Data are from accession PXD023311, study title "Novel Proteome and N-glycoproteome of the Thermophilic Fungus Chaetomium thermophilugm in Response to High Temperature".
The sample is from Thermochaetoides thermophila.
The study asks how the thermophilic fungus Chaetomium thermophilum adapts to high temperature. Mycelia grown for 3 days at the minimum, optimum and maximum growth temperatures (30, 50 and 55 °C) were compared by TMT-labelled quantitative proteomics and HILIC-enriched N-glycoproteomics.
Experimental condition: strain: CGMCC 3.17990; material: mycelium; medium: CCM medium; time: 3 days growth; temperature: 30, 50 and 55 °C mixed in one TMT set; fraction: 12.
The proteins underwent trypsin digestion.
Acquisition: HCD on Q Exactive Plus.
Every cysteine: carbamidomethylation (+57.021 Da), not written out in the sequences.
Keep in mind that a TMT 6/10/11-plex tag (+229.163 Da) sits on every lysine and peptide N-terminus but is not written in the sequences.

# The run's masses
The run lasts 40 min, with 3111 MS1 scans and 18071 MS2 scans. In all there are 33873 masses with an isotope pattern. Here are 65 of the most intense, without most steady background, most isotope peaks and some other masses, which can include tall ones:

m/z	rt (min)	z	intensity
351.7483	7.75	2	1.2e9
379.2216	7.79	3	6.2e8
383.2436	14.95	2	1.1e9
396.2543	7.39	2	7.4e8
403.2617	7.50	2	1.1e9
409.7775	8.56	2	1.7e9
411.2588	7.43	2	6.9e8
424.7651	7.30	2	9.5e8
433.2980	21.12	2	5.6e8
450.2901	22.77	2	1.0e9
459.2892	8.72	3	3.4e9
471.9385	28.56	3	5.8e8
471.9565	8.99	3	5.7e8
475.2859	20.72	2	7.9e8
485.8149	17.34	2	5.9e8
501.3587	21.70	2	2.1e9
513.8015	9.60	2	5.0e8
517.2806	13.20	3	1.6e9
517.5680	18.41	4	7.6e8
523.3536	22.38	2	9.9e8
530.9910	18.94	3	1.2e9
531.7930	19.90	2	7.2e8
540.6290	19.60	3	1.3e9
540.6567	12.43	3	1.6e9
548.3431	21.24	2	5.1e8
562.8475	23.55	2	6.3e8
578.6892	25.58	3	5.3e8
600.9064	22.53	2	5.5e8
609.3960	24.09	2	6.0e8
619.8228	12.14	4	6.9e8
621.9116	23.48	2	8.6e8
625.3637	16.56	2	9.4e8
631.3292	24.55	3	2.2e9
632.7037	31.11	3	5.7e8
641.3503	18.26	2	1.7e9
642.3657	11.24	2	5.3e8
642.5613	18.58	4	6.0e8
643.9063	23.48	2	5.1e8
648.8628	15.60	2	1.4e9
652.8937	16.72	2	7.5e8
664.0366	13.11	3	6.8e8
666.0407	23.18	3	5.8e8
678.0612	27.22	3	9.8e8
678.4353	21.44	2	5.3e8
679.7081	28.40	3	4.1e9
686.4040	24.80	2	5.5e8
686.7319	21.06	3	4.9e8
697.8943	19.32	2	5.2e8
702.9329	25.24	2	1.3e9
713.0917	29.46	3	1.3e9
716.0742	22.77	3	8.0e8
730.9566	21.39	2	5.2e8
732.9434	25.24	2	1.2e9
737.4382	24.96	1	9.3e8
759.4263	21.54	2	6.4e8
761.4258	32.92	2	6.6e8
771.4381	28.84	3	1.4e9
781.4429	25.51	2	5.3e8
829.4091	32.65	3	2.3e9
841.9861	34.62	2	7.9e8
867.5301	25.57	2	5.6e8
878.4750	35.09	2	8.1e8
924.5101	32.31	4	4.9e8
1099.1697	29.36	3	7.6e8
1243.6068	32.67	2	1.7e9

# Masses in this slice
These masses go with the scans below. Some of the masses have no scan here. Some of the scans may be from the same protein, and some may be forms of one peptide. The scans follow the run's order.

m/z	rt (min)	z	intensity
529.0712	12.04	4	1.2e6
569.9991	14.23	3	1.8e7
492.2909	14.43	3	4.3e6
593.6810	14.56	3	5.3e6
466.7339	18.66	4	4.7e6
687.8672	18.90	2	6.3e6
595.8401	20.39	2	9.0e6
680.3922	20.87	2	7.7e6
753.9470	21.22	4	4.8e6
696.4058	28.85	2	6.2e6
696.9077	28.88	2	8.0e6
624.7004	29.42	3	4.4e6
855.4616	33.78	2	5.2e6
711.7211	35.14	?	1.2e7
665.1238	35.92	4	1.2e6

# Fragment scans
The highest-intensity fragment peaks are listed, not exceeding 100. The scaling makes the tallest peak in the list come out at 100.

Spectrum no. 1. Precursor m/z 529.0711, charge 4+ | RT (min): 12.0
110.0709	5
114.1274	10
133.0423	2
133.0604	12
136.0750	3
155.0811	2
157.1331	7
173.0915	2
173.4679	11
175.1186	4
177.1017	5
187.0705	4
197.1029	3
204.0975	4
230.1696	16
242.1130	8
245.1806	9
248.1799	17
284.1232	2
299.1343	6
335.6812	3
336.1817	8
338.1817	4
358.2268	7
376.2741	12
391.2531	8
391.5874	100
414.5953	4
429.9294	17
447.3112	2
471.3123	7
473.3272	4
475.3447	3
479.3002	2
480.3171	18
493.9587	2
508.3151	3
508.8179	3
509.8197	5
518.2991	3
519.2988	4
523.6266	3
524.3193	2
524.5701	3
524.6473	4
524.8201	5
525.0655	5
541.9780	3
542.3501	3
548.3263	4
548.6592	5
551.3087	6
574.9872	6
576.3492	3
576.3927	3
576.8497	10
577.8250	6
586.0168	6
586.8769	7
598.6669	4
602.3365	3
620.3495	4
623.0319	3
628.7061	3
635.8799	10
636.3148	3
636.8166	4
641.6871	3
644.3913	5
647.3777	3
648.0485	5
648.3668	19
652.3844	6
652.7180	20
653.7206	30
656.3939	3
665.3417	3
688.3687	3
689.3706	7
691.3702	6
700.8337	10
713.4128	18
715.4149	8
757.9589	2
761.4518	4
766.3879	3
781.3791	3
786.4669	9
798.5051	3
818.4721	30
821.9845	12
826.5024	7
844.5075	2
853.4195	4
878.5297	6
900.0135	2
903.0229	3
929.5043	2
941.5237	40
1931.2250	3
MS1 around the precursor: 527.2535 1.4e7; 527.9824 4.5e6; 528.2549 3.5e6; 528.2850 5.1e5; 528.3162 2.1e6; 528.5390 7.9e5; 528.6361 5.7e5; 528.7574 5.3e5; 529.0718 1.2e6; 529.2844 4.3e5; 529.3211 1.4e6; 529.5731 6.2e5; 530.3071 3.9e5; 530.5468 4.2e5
Best match: QIAGGGLN[Deamidated]GRPEKK (99%)
From: Geranylgeranyl transferase type-2 subunit beta (CTHT_0057280, G0SCH8, Chaetomium thermophilum)
Interpreted peaks: 376.2741 is y1 | 245.1806 is y2³⁺ | 480.3171 is y4²⁺ | 586.8769 is y6²⁺ | 391.5874 is y6³⁺ | 644.3913 is y7²⁺ | 429.9294 is y7³⁺ | 757.9589 is y10²⁺ | 786.4669 is y11²⁺ | 524.6473 is y11³⁺ | 821.9845 is y12²⁺ | 548.3263 is y12³⁺ | 878.5297 is y13²⁺ | 586.0168 is y13³⁺ | 358.2268 is b1 | 471.3123 is b2 | 542.3501 is b3 | 656.3939 is b5 | 713.4128 is b6 | 826.5024 is b7 | 941.5237 is b8 | 577.8250 is b10²⁺ | 635.8799 is y7-NH3²⁺ | 798.5051 is a7 | 524.5701 is p-H2O⁴⁺ | 524.8201 is p-NH3⁴⁺ | 230.1696 is intact tag | 548.6592 is y12³⁺ iso1

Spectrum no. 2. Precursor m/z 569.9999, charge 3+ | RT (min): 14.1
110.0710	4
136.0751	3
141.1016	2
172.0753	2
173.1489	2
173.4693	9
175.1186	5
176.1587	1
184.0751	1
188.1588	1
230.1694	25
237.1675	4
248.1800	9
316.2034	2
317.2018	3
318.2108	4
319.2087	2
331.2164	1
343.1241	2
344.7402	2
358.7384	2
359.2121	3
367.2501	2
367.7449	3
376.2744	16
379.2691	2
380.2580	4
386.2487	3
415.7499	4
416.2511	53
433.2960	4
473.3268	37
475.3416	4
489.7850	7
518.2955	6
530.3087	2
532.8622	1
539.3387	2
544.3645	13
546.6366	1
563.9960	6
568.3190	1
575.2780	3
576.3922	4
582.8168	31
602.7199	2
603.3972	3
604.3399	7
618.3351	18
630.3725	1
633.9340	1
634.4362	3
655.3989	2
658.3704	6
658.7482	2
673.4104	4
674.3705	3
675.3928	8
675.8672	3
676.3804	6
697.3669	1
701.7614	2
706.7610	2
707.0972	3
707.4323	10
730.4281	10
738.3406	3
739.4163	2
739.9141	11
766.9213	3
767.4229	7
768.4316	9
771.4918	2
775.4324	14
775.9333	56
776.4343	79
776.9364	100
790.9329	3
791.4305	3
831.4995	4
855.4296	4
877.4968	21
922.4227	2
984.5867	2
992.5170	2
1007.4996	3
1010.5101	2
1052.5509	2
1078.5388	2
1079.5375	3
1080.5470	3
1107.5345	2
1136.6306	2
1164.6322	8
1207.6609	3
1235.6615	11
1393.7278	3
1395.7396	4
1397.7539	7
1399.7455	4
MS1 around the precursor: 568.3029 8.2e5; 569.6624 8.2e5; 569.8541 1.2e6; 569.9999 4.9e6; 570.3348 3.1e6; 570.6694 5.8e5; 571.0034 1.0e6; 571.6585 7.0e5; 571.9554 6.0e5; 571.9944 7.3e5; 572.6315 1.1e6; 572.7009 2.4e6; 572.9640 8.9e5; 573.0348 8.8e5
Best match: EKDFGEAPK (99%)
From: 40S ribosomal protein S20-like protein (CTHT_0020000, G0S379, Chaetomium thermophilum)
Interpreted peaks: 376.2744 is y1 | 473.3268 is y2 | 237.1675 is y2²⁺ | 544.3645 is y3 | 673.4104 is y4 | 730.4281 is y5 | 877.4968 is y6 | 992.5170 is y7 | 675.3928 is y8²⁺ | 359.2121 is b1 | 358.7384 is b2²⁺ | 831.4995 is b3 | 416.2511 is b3²⁺ | 489.7850 is b4²⁺ | 518.2955 is b5²⁺ | 1164.6322 is b6 | 582.8168 is b6²⁺ | 1235.6615 is b7 | 618.3351 is b7²⁺ | 655.3989 is y4-H2O | 331.2164 is a1 | 1136.6306 is a6 | 1207.6609 is a7 | 563.9960 is p-H2O³⁺ | 230.1694 is intact tag

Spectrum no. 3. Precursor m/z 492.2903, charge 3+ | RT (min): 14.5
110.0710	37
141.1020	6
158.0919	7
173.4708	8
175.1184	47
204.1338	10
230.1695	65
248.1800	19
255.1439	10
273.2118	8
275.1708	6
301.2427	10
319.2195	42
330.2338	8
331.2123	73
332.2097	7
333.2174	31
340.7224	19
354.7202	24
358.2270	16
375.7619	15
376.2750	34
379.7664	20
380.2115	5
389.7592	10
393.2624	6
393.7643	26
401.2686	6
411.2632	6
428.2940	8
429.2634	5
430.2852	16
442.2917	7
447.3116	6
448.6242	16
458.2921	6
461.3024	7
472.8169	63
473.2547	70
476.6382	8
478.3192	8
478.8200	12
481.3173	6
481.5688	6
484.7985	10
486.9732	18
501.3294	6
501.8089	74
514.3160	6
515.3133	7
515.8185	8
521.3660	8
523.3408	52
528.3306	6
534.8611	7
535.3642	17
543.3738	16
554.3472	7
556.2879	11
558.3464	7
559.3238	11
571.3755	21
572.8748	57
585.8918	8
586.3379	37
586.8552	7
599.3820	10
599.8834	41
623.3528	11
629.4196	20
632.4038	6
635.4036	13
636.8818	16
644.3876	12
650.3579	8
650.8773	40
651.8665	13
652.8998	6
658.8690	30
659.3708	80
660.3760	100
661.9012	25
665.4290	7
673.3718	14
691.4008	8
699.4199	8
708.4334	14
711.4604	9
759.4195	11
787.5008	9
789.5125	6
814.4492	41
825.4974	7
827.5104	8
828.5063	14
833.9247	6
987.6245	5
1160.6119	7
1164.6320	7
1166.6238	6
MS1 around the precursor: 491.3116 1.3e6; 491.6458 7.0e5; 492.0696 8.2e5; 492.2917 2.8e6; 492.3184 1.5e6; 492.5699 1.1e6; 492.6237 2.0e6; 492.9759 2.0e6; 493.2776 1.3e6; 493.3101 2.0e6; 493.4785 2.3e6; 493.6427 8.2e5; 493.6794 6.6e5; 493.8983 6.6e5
Best match: QDLIDKER (98%)
From: Geranylgeranyl transferase type-2 subunit beta (CTHT_0057280, G0SCH8, Chaetomium thermophilum)
Interpreted peaks: 175.1184 is y1 | 331.2123 is y3²⁺ | 501.8089 is y6²⁺ | 559.3238 is y7²⁺ | 358.2270 is b1 | 473.2547 is b2 | 586.3379 is b3 | 699.4199 is b4 | 814.4492 is b5 | 650.8773 is b7²⁺ | 158.0919 is y1-NH3 | 644.3876 is y3-NH3 | 759.4195 is y4-NH3 | 380.2115 is y4-NH3²⁺ | 330.2338 is a1 | 558.3464 is a3 | 230.1695 is intact tag

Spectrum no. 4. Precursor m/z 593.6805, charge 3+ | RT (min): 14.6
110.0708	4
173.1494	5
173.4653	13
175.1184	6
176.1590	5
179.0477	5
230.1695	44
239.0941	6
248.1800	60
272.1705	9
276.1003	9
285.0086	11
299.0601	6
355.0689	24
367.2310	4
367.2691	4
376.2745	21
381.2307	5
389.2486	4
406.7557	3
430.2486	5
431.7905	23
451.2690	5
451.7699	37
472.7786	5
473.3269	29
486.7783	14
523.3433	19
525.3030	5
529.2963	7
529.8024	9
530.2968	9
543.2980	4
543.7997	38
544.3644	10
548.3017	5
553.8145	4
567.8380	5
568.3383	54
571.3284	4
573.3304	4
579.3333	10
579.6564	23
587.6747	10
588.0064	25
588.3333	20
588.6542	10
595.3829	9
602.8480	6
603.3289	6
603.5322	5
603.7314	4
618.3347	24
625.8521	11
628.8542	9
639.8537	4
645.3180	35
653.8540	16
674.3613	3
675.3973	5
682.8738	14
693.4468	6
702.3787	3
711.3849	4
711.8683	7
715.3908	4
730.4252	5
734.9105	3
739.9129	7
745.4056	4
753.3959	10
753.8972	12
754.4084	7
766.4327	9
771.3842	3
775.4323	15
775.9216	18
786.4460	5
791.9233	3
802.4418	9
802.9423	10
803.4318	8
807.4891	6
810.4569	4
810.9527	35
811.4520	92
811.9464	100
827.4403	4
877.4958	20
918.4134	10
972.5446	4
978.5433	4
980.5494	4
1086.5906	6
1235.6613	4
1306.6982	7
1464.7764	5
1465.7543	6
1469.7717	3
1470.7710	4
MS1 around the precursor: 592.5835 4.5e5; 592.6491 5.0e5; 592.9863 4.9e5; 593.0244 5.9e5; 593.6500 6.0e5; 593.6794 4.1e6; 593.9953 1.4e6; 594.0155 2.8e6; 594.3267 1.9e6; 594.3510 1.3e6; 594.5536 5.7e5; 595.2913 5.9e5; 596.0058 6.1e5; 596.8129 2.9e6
Against scan 2, this peptide measures about 71.04 Da heavier. Shared peaks include that scan's y1, y2, y3, y5, y6 and y8²⁺. Moved by the same mass, divided by the ion's charge: scan 2's b1 to 430.2486 (b2 here), b3²⁺ to 451.7699 (b4²⁺ here), b4²⁺ to 525.3030 (b5²⁺ here), b5²⁺ to 553.8145 (b6²⁺ here), b6 to 1235.6613 (b7 here).
Best match: AEKDFGEAPK (99%)
From: 40S ribosomal protein S20-like protein (CTHT_0020000, G0S379, Chaetomium thermophilum)
Interpreted peaks: 376.2745 is y1 | 473.3269 is y2 | 544.3644 is y3 | 730.4252 is y5 | 877.4958 is y6 | 675.3973 is y8²⁺ | 739.9129 is y9²⁺ | 430.2486 is b2 | 451.7699 is b4²⁺ | 525.3030 is b5²⁺ | 553.8145 is b6²⁺ | 1235.6613 is b7 | 618.3347 is b7²⁺ | 1306.6982 is b8 | 653.8540 is b8²⁺ | 702.3787 is b9²⁺ | 587.6747 is p-H2O³⁺ | 588.0064 is p-NH3³⁺ | 230.1695 is intact tag

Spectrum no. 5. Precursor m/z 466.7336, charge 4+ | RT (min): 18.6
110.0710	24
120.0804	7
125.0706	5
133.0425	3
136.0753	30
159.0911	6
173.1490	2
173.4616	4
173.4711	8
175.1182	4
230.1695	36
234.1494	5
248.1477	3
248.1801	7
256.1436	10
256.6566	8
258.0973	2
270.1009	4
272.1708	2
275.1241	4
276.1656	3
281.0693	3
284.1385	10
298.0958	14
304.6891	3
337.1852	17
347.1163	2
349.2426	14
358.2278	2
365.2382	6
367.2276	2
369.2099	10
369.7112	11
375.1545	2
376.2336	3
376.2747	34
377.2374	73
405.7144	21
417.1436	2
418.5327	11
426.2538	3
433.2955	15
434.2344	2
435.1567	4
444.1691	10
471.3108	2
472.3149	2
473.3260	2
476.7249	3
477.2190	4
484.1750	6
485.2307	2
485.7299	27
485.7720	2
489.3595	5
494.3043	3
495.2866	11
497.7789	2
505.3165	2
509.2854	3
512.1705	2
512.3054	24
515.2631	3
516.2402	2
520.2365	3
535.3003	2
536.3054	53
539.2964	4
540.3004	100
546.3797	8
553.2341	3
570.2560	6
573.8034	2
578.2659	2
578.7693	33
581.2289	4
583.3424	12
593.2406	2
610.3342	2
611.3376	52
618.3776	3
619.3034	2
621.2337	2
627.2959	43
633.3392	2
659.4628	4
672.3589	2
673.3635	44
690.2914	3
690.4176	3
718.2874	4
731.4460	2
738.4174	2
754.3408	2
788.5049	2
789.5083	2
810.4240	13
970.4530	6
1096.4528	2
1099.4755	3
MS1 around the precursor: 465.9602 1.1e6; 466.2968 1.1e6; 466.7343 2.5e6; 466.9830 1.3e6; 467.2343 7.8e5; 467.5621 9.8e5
Best match: FYAPWCHHCK (99%)
From: Thioredoxin domain-containing protein (CTHT_0038460, G0S8L0, Chaetomium thermophilum)
Interpreted peaks: 376.2747 is y1 | 536.3054 is y2 | 673.3635 is y3 | 337.1852 is y3²⁺ | 810.4240 is y4 | 405.7144 is y4²⁺ | 970.4530 is y5 | 485.7299 is y5²⁺ | 578.7693 is y6²⁺ | 627.2959 is y7²⁺ | 418.5327 is y7³⁺ | 377.2374 is b1 | 540.3004 is b2 | 611.3376 is b3 | 477.2190 is y5-NH3²⁺ | 570.2560 is y6-NH3²⁺ | 349.2426 is a1 | 512.3054 is a2 | 583.3424 is a3 | 256.1436 is internal-PW-CO | 270.1009 is internal-CH-CO | 275.1241 is internal-HH | 284.1385 is internal-PW | 298.0958 is internal-CH | 347.1163 is internal-WC | 435.1567 is internal-CHH | 444.1691 is internal-PWC | 484.1750 is internal-WCH | 581.2289 is internal-PWCH | 621.2337 is internal-WCHH | 718.2874 is internal-PWCHH | 110.0710 is immonium H | 120.0804 is immonium F | 133.0425 is immonium C(cam) | 136.0753 is immonium Y | 159.0911 is immonium W | 230.1695 is intact tag
Probably co-isolated: AGHLELIGK [z=3] - 358.2278 is b2 | 433.2955 is y2 | 495.2866 is b3 | 546.3797 is y3 | 659.4628 is y4 | 788.5049 is y5

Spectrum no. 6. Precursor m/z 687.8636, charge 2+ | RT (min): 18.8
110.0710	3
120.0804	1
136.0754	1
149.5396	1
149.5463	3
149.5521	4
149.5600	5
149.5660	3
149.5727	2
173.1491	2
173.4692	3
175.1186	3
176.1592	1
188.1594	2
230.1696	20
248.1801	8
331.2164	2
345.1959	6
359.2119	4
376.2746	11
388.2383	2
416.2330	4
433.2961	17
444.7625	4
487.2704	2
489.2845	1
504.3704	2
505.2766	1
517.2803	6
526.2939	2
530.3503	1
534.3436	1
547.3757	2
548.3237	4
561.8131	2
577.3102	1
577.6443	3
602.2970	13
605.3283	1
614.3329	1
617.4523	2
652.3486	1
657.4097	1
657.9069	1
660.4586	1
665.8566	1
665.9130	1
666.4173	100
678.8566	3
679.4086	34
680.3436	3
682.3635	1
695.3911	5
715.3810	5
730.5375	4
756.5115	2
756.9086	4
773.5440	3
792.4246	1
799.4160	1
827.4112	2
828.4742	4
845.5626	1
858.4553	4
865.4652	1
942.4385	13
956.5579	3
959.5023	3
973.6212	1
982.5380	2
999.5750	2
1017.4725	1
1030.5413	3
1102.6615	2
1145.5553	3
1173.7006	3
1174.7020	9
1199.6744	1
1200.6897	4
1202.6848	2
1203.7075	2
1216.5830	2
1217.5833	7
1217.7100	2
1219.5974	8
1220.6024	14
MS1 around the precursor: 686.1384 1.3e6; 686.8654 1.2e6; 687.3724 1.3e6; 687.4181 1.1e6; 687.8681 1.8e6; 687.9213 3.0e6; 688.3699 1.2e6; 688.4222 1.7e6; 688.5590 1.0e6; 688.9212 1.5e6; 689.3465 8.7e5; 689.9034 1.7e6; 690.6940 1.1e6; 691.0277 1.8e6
Best match: DATYFN[Deamidated]GK (90%)
From: Thioredoxin domain-containing protein (CTHT_0038460, G0S8L0, Chaetomium thermophilum)
Interpreted peaks: 376.2746 is y1 | 433.2961 is y2 | 548.3237 is y3 | 695.3911 is y4 | 858.4553 is y5 | 959.5023 is y6 | 1030.5413 is y7 | 345.1959 is b1 | 416.2330 is b2 | 517.2803 is b3 | 680.3436 is b4 | 827.4112 is b5 | 942.4385 is b6 | 388.2383 is a2 | 489.2845 is a3 | 652.3486 is a4 | 799.4160 is a5 | 678.8566 is p-H2O²⁺ | 120.0804 is immonium F | 136.0754 is immonium Y | 230.1696 is intact tag

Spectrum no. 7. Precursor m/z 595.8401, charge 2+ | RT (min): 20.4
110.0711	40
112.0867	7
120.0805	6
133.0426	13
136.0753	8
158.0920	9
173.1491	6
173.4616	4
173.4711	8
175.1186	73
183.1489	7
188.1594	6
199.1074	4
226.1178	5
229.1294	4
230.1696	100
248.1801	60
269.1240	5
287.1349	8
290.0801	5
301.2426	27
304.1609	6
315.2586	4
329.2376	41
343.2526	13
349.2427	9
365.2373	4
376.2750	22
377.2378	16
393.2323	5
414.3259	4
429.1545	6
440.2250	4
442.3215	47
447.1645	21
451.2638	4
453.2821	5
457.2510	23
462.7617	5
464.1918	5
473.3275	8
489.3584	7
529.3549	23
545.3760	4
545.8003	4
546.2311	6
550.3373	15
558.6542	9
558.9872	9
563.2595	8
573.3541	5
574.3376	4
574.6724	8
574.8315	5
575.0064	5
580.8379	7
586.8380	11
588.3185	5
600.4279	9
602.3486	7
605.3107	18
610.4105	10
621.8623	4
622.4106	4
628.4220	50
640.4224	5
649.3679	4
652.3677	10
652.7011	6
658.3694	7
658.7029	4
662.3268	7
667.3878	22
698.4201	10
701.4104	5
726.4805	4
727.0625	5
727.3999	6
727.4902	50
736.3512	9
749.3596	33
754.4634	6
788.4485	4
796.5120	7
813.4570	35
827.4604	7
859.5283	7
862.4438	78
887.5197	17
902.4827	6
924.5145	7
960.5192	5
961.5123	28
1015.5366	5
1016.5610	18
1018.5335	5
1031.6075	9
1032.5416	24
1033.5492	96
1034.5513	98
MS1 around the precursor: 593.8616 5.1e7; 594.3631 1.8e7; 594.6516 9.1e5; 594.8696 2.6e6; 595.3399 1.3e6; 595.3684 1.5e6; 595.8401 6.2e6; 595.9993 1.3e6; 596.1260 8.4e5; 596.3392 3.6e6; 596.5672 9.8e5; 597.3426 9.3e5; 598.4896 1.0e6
Best match: VLSVVCER (99%)
From: Modin (CTHT_0021150, G0S8B5, Chaetomium thermophilum)
Interpreted peaks: 175.1186 is y1 | 304.1609 is y2 | 464.1918 is y3 | 563.2595 is y4 | 662.3268 is y5 | 749.3596 is y6 | 862.4438 is y7 | 329.2376 is b1 | 442.3215 is b2 | 529.3549 is b3 | 628.4220 is b4 | 727.4902 is b5 | 887.5197 is b6 | 1016.5610 is b7 | 158.0920 is y1-NH3 | 287.1349 is y2-NH3 | 447.1645 is y3-NH3 | 546.2311 is y4-NH3 | 610.4105 is b4-H2O | 301.2426 is a1 | 414.3259 is a2 | 600.4279 is a4 | 859.5283 is a6 | 586.8380 is p-H2O²⁺ | 112.0867 is immonium R-NH3 | 133.0426 is immonium C(cam) | 230.1696 is intact tag

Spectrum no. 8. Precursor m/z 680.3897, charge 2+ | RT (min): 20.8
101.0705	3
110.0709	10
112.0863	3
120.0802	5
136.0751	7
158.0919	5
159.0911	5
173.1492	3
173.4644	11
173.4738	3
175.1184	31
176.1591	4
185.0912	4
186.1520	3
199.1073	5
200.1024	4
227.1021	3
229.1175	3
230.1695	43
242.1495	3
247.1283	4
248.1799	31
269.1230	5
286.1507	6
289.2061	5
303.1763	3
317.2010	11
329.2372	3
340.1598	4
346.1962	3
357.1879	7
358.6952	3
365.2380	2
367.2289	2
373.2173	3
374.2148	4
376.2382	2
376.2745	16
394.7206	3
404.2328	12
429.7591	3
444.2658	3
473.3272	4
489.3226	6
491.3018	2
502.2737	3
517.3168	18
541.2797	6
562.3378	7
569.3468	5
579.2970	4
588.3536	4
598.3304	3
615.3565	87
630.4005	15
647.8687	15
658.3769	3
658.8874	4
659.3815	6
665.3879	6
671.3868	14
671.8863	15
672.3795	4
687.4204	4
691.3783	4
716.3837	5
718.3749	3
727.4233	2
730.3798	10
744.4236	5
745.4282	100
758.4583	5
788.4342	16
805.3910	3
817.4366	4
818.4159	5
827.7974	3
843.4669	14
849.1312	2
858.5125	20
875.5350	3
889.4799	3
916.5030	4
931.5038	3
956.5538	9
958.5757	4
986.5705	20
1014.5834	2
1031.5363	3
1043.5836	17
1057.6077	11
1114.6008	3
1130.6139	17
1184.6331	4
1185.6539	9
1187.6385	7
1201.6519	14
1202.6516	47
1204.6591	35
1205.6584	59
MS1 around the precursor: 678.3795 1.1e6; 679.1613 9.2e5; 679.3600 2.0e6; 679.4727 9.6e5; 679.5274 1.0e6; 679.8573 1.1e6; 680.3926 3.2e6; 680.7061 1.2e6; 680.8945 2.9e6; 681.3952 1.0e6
Best match: SSILDLQAQR (99%)
From: SWI5-dependent HO expression protein 3 (CTHT_0073240, G0SHS9, Chaetomium thermophilum)
Interpreted peaks: 175.1184 is y1 | 303.1763 is y2 | 374.2148 is y3 | 502.2737 is y4 | 615.3565 is y5 | 730.3798 is y6 | 843.4669 is y7 | 956.5538 is y8 | 1043.5836 is y9 | 317.2010 is b1 | 404.2328 is b2 | 517.3168 is b3 | 630.4005 is b4 | 745.4282 is b5 | 858.5125 is b6 | 986.5705 is b7 | 1057.6077 is b8 | 1185.6539 is b9 | 158.0919 is y1-NH3 | 286.1507 is y2-NH3 | 357.1879 is y3-NH3 | 598.3304 is y5-NH3 | 727.4233 is b5-H2O | 289.2061 is a1 | 376.2382 is a2 | 489.3226 is a3 | 958.5757 is a7 | 671.3868 is p-H2O²⁺ | 671.8863 is p-NH3²⁺ | 200.1024 is internal-QA | 229.1175 is internal-LD | 242.1495 is internal-LQ | 101.0705 is immonium Q | 112.0863 is immonium R-NH3 | 230.1695 is intact tag

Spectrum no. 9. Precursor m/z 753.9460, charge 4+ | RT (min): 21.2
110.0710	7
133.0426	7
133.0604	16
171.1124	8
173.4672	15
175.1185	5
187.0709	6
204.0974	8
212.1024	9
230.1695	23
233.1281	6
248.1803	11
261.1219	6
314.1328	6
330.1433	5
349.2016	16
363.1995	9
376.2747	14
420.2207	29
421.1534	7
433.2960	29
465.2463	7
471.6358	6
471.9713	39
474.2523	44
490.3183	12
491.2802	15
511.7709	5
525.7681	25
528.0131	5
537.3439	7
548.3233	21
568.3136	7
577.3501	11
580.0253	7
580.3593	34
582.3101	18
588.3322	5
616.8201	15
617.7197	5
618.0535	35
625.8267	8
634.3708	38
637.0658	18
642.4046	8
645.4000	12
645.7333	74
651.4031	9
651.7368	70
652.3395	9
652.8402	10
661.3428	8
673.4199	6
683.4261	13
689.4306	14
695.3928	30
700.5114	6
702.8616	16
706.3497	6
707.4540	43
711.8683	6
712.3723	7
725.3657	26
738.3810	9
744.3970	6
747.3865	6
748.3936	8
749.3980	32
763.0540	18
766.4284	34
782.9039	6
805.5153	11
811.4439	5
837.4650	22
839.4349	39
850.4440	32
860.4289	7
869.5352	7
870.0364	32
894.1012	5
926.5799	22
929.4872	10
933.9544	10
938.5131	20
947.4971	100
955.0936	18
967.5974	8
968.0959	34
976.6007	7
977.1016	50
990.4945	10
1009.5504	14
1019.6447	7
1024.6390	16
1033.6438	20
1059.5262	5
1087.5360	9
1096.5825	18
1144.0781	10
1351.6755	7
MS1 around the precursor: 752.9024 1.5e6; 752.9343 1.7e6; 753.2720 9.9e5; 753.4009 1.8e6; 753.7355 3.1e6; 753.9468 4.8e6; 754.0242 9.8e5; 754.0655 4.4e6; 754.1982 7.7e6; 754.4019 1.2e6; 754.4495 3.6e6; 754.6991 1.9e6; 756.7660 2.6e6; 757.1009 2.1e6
Best match: LKPGSKDPVEITLPTDGSNK (99%)
From: Senescence domain-containing protein (CTHT_0037910, G0S883, Chaetomium thermophilum)
Interpreted peaks: 376.2747 is y1 | 490.3183 is y2 | 577.3501 is y3 | 634.3708 is y4 | 749.3980 is y5 | 850.4440 is y6 | 947.4971 is y7 | 474.2523 is y7²⁺ | 700.5114 is b2 | 707.4540 is b7²⁺ | 471.9713 is b7³⁺ | 805.5153 is b9²⁺ | 537.3439 is b9³⁺ | 870.0364 is b10²⁺ | 580.3593 is b10³⁺ | 926.5799 is b11²⁺ | 618.0535 is b11³⁺ | 977.1016 is b12²⁺ | 651.7368 is b12³⁺ | 1033.6438 is b13²⁺ | 689.4306 is b13³⁺ | 929.4872 is y7-H2O | 465.2463 is y7-H2O²⁺ | 968.0959 is b12-H2O²⁺ | 1024.6390 is b13-H2O²⁺ | 314.1328 is internal-PTD | 811.4439 is internal-PGSKDP | 230.1695 is intact tag
Probably co-isolated: FNPHNPNLSATAAFDGK [z=3] - 433.2960 is y2 | 491.2802 is b2 | 548.3233 is y3 | 588.3322 is b3 | 695.3928 is y4 | 766.4284 is y5 | 837.4650 is y6 | 839.4349 is b5 | 938.5131 is y7 | 1009.5504 is y8 | 1096.5825 is y9

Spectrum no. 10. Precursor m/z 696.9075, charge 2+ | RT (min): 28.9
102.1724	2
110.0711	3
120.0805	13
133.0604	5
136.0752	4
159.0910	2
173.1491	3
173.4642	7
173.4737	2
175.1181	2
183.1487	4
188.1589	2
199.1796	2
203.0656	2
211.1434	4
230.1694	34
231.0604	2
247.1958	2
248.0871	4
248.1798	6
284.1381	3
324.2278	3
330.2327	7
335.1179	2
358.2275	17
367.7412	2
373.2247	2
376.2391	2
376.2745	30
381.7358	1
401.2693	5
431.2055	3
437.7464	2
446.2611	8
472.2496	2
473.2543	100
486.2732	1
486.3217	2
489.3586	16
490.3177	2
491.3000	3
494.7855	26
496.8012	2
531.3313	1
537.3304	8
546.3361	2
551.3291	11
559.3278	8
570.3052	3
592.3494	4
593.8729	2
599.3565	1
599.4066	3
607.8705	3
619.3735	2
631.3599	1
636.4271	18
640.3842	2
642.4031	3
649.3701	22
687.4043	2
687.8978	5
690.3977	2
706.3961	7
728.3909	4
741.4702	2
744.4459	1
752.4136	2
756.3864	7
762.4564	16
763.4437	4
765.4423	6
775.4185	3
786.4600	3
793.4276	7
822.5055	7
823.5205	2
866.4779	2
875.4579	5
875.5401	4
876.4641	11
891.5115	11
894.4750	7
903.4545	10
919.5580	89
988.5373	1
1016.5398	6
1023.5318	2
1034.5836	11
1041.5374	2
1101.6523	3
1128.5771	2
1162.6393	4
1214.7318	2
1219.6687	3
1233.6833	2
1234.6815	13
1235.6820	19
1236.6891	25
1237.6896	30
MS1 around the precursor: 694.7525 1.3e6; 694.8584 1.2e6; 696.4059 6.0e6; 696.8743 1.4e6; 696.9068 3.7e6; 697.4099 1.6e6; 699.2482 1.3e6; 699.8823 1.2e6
Best match: QDPWFIK at M+1 (90%); or QDPWFLK at M+1 (5%)
I/L variants: identical fragment masses.
From: Thioredoxin domain-containing protein (CTHT_0038460, G0S8L0, Chaetomium thermophilum)
Interpreted peaks (first sequence): 376.2745 is y1 | 489.3586 is y2 | 636.4271 is y3 | 822.5055 is y4 | 919.5580 is y5 | 1034.5836 is y6 | 358.2275 is b1 | 473.2543 is b2 | 570.3052 is b3 | 756.3864 is b4 | 903.4545 is b5 | 1016.5398 is b6 | 330.2327 is a1 | 728.3909 is a4 | 875.4579 is a5 | 988.5373 is a6 | 687.4043 is p-H2O²⁺ | 687.8978 is p-NH3²⁺ | 284.1381 is internal-PW | 431.2055 is internal-PWF | 120.0805 is immonium F | 159.0910 is immonium W | 230.1694 is intact tag | 876.4641 is a5 iso1

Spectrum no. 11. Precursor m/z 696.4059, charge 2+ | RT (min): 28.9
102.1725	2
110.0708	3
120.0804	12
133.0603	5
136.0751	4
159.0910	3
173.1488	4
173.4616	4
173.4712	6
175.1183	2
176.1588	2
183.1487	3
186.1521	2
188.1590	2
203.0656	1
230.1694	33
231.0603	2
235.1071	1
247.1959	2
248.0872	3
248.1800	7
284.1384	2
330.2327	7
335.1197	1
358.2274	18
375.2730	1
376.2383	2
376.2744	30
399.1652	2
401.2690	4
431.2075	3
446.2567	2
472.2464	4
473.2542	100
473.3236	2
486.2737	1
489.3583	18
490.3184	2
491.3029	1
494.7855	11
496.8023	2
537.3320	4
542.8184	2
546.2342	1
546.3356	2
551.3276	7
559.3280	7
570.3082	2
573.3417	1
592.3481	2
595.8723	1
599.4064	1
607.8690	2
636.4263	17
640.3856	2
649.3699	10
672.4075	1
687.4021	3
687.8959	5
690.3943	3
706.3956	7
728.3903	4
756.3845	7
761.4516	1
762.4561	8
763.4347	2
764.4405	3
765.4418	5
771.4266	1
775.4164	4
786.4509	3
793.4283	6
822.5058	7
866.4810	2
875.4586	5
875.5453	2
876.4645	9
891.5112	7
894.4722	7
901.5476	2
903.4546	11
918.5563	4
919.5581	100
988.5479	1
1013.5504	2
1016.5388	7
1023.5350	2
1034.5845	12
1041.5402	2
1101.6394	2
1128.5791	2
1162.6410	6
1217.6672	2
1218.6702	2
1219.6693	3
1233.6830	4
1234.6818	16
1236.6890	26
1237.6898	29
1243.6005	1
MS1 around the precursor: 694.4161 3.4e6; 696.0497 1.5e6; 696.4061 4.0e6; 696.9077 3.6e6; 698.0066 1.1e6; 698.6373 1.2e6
Best match: QDPWFLK (50%); or QDPWFIK (50%)
I/L variants: identical fragment masses.
From: Thioredoxin domain-containing protein (CTHT_0038460, G0S8L0, Chaetomium thermophilum)
Interpreted peaks (first sequence): 376.2744 is y1 | 489.3583 is y2 | 636.4263 is y3 | 822.5058 is y4 | 919.5581 is y5 | 1034.5845 is y6 | 358.2274 is b1 | 473.2542 is b2 | 570.3082 is b3 | 756.3845 is b4 | 903.4546 is b5 | 1016.5388 is b6 | 330.2327 is a1 | 728.3903 is a4 | 875.4586 is a5 | 988.5479 is a6 | 687.4021 is p-H2O²⁺ | 687.8959 is p-NH3²⁺ | 284.1384 is internal-PW | 399.1652 is internal-DPW | 431.2075 is internal-PWF | 546.2342 is internal-DPWF | 120.0804 is immonium F | 159.0910 is immonium W | 230.1694 is intact tag

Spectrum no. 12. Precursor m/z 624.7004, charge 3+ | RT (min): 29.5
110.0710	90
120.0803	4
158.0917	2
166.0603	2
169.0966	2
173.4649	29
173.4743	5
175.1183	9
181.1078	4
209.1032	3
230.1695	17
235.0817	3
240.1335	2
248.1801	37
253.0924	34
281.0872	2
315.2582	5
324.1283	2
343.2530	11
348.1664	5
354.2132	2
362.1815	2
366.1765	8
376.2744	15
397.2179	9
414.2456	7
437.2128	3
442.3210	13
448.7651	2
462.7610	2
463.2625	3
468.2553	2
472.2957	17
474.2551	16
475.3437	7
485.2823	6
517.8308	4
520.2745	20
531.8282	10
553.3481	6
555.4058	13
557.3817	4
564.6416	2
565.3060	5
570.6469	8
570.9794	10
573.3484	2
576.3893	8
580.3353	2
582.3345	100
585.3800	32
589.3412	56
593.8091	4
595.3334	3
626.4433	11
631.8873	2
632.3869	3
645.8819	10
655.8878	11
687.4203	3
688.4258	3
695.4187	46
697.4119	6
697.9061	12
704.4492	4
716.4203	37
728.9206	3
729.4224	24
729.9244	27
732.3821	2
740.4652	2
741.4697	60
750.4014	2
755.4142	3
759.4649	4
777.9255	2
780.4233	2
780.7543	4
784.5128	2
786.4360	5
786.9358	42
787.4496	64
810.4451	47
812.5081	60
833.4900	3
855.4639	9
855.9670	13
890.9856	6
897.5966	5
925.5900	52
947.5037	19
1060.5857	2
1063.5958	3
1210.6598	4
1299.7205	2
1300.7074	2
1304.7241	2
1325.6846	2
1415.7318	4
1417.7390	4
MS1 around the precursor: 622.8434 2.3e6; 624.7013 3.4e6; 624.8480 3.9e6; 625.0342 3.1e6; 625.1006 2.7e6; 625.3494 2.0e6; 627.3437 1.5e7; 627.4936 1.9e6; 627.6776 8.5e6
Best match: LVLADALHDLPAPAAR (99%)
From: Methyltransferase-like protein (CTHT_0042840, G0SAM8, Chaetomium thermophilum)
Interpreted peaks: 175.1183 is y1 | 414.2456 is y4 | 485.2823 is y5 | 582.3345 is y6 | 695.4187 is y7 | 810.4451 is y8 | 947.5037 is y9 | 474.2551 is y9²⁺ | 1060.5857 is y10 | 343.2530 is b1 | 442.3210 is b2 | 555.4058 is b3 | 626.4433 is b4 | 741.4697 is b5 | 812.5081 is b6 | 925.5900 is b7 | 531.8282 is b8²⁺ | 589.3412 is b9²⁺ | 645.8819 is b10²⁺ | 729.9244 is b12²⁺ | 158.0917 is y1-NH3 | 397.2179 is y4-NH3 | 468.2553 is y5-NH3 | 565.3060 is y6-NH3 | 580.3353 is b9-H2O²⁺ | 315.2582 is a1 | 784.5128 is a6 | 897.5966 is a7 | 169.0966 is internal-PA | 240.1335 is internal-APA | 253.0924 is internal-HD | 366.1765 is internal-LHD | 437.2128 is internal-DALH | 110.0710 is immonium H | 230.1695 is intact tag

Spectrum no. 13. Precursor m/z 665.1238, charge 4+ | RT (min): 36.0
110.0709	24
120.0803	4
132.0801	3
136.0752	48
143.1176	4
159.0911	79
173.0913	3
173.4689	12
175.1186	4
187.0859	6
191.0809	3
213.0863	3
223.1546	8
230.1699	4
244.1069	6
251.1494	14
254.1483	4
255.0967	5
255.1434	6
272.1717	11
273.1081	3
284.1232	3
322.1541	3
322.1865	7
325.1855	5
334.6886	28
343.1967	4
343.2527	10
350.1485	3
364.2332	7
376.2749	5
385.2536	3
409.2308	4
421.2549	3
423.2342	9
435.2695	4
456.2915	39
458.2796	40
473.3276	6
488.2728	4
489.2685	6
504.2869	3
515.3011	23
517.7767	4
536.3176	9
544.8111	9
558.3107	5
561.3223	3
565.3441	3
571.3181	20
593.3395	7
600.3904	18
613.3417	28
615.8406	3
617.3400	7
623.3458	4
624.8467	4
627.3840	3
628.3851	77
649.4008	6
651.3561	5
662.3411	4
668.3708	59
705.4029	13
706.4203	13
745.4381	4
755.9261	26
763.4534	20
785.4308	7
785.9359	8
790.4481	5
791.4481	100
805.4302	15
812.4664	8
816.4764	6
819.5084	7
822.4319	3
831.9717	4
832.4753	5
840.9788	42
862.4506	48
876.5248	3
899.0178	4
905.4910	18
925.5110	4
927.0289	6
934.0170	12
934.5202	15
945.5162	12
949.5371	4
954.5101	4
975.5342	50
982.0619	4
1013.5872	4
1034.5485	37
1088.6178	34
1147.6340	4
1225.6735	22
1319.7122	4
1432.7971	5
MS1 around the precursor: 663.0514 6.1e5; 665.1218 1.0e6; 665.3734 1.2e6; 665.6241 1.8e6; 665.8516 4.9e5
Best match: LN[Deamidated]GLYWGLTALHLLGHPDALPR (99%)
From: Geranylgeranyl transferase type-2 subunit beta (CTHT_0057280, G0SCH8, Chaetomium thermophilum)
Interpreted peaks: 175.1186 is y1 | 272.1717 is y2 | 385.2536 is y3 | 456.2915 is y4 | 571.3181 is y5 | 668.3708 is y6 | 334.6886 is y6²⁺ | 805.4302 is y7 | 862.4506 is y8 | 975.5342 is y9 | 488.2728 is y9²⁺ | 1088.6178 is y10 | 544.8111 is y10²⁺ | 1225.6735 is y11 | 613.3417 is y11²⁺ | 409.2308 is y11³⁺ | 705.4029 is y13²⁺ | 755.9261 is y14²⁺ | 504.2869 is y14³⁺ | 812.4664 is y15²⁺ | 840.9788 is y16²⁺ | 934.0170 is y17²⁺ | 343.2527 is b1 | 458.2796 is b2 | 515.3011 is b3 | 628.3851 is b4 | 791.4481 is b5 | 1034.5485 is b7 | 1147.6340 is b8 | 1319.7122 is b10 | 1432.7971 is b11 | 785.4308 is b12²⁺ | 927.0289 is b15²⁺ | 255.1434 is y2-NH3 | 831.9717 is y16-H2O²⁺ | 925.5110 is y17-NH3²⁺ | 600.3904 is a4 | 763.4534 is a5 | 173.0913 is internal-TA | 213.0863 is internal-PD | 223.1546 is internal-LH-CO | 244.1069 is internal-WG | 251.1494 is internal-LH | 284.1232 is internal-PDA | 322.1541 is internal-YW-CO | 322.1865 is internal-ALH | 343.1967 is internal-GLTA | 350.1485 is internal-YW | 364.2332 is internal-LHL | 421.2549 is internal-HLLG | 423.2342 is internal-TALH | 435.2695 is internal-ALHL | 110.0709 is immonium H | 136.0752 is immonium Y | 159.0911 is immonium W | 230.1699 is intact tag | 785.9359 is b12²⁺ iso1 | 832.4753 is y16-H2O²⁺ iso1 | 934.5202 is y17²⁺ iso1

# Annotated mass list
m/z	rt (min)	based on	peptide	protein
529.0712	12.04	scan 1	QIAGGGLN[Deamidated]GRPEKK	Geranylgeranyl transferase type-2 subunit beta (G0SCH8)
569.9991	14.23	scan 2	EKDFGEAPK	40S ribosomal protein S20-like protein (G0S379)
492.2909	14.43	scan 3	QDLIDKER	Geranylgeranyl transferase type-2 subunit beta (G0SCH8)
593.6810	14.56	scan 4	AEKDFGEAPK	40S ribosomal protein S20-like protein (G0S379)
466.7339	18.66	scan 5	FYAPWCHHCK	Thioredoxin domain-containing protein (G0S8L0)
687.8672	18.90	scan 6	DATYFN[Deamidated]GK	Thioredoxin domain-containing protein (G0S8L0)
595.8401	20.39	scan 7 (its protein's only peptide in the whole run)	VLSVVCER	Modin (G0S8B5) (rests on one peptide)
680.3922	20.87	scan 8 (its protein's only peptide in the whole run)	SSILDLQAQR	SWI5-dependent HO expression protein 3 (G0SHS9) (rests on one peptide)
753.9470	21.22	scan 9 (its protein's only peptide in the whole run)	LKPGSKDPVEITLPTDGSNK	Senescence domain-containing protein (G0S883) (rests on one peptide)
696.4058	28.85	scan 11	QDPWFLK (I or L uncertain)	Thioredoxin domain-containing protein (G0S8L0)
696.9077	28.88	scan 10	QDPWFIK at M+1	Thioredoxin domain-containing protein (G0S8L0)
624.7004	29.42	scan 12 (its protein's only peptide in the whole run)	LVLADALHDLPAPAAR	Methyltransferase-like protein (G0SAM8) (rests on one peptide)
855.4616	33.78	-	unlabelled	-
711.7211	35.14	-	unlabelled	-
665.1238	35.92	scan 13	LN[Deamidated]GLYWGLTALHLLGHPDALPR	Geranylgeranyl transferase type-2 subunit beta (G0SCH8)

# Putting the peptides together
- Scans 1, 3 and 13: 3 peptides of Geranylgeranyl transferase type-2 subunit beta (CTHT_0057280, G0SCH8, Chaetomium thermophilum). These scans cover residues 43-64, 209-216 and 225-238 of its 328 residues.
- Scans 2 and 4: 2 peptides of 40S ribosomal protein S20-like protein (CTHT_0020000, G0S379, Chaetomium thermophilum). These scans cover residues 6-15 of its 116 residues.
- Scans 5, 6, 10 and 11: 4 peptides of Thioredoxin domain-containing protein (CTHT_0038460, G0S8L0, Chaetomium thermophilum). These scans cover residues 27-34 and 308-324 of its 750 residues.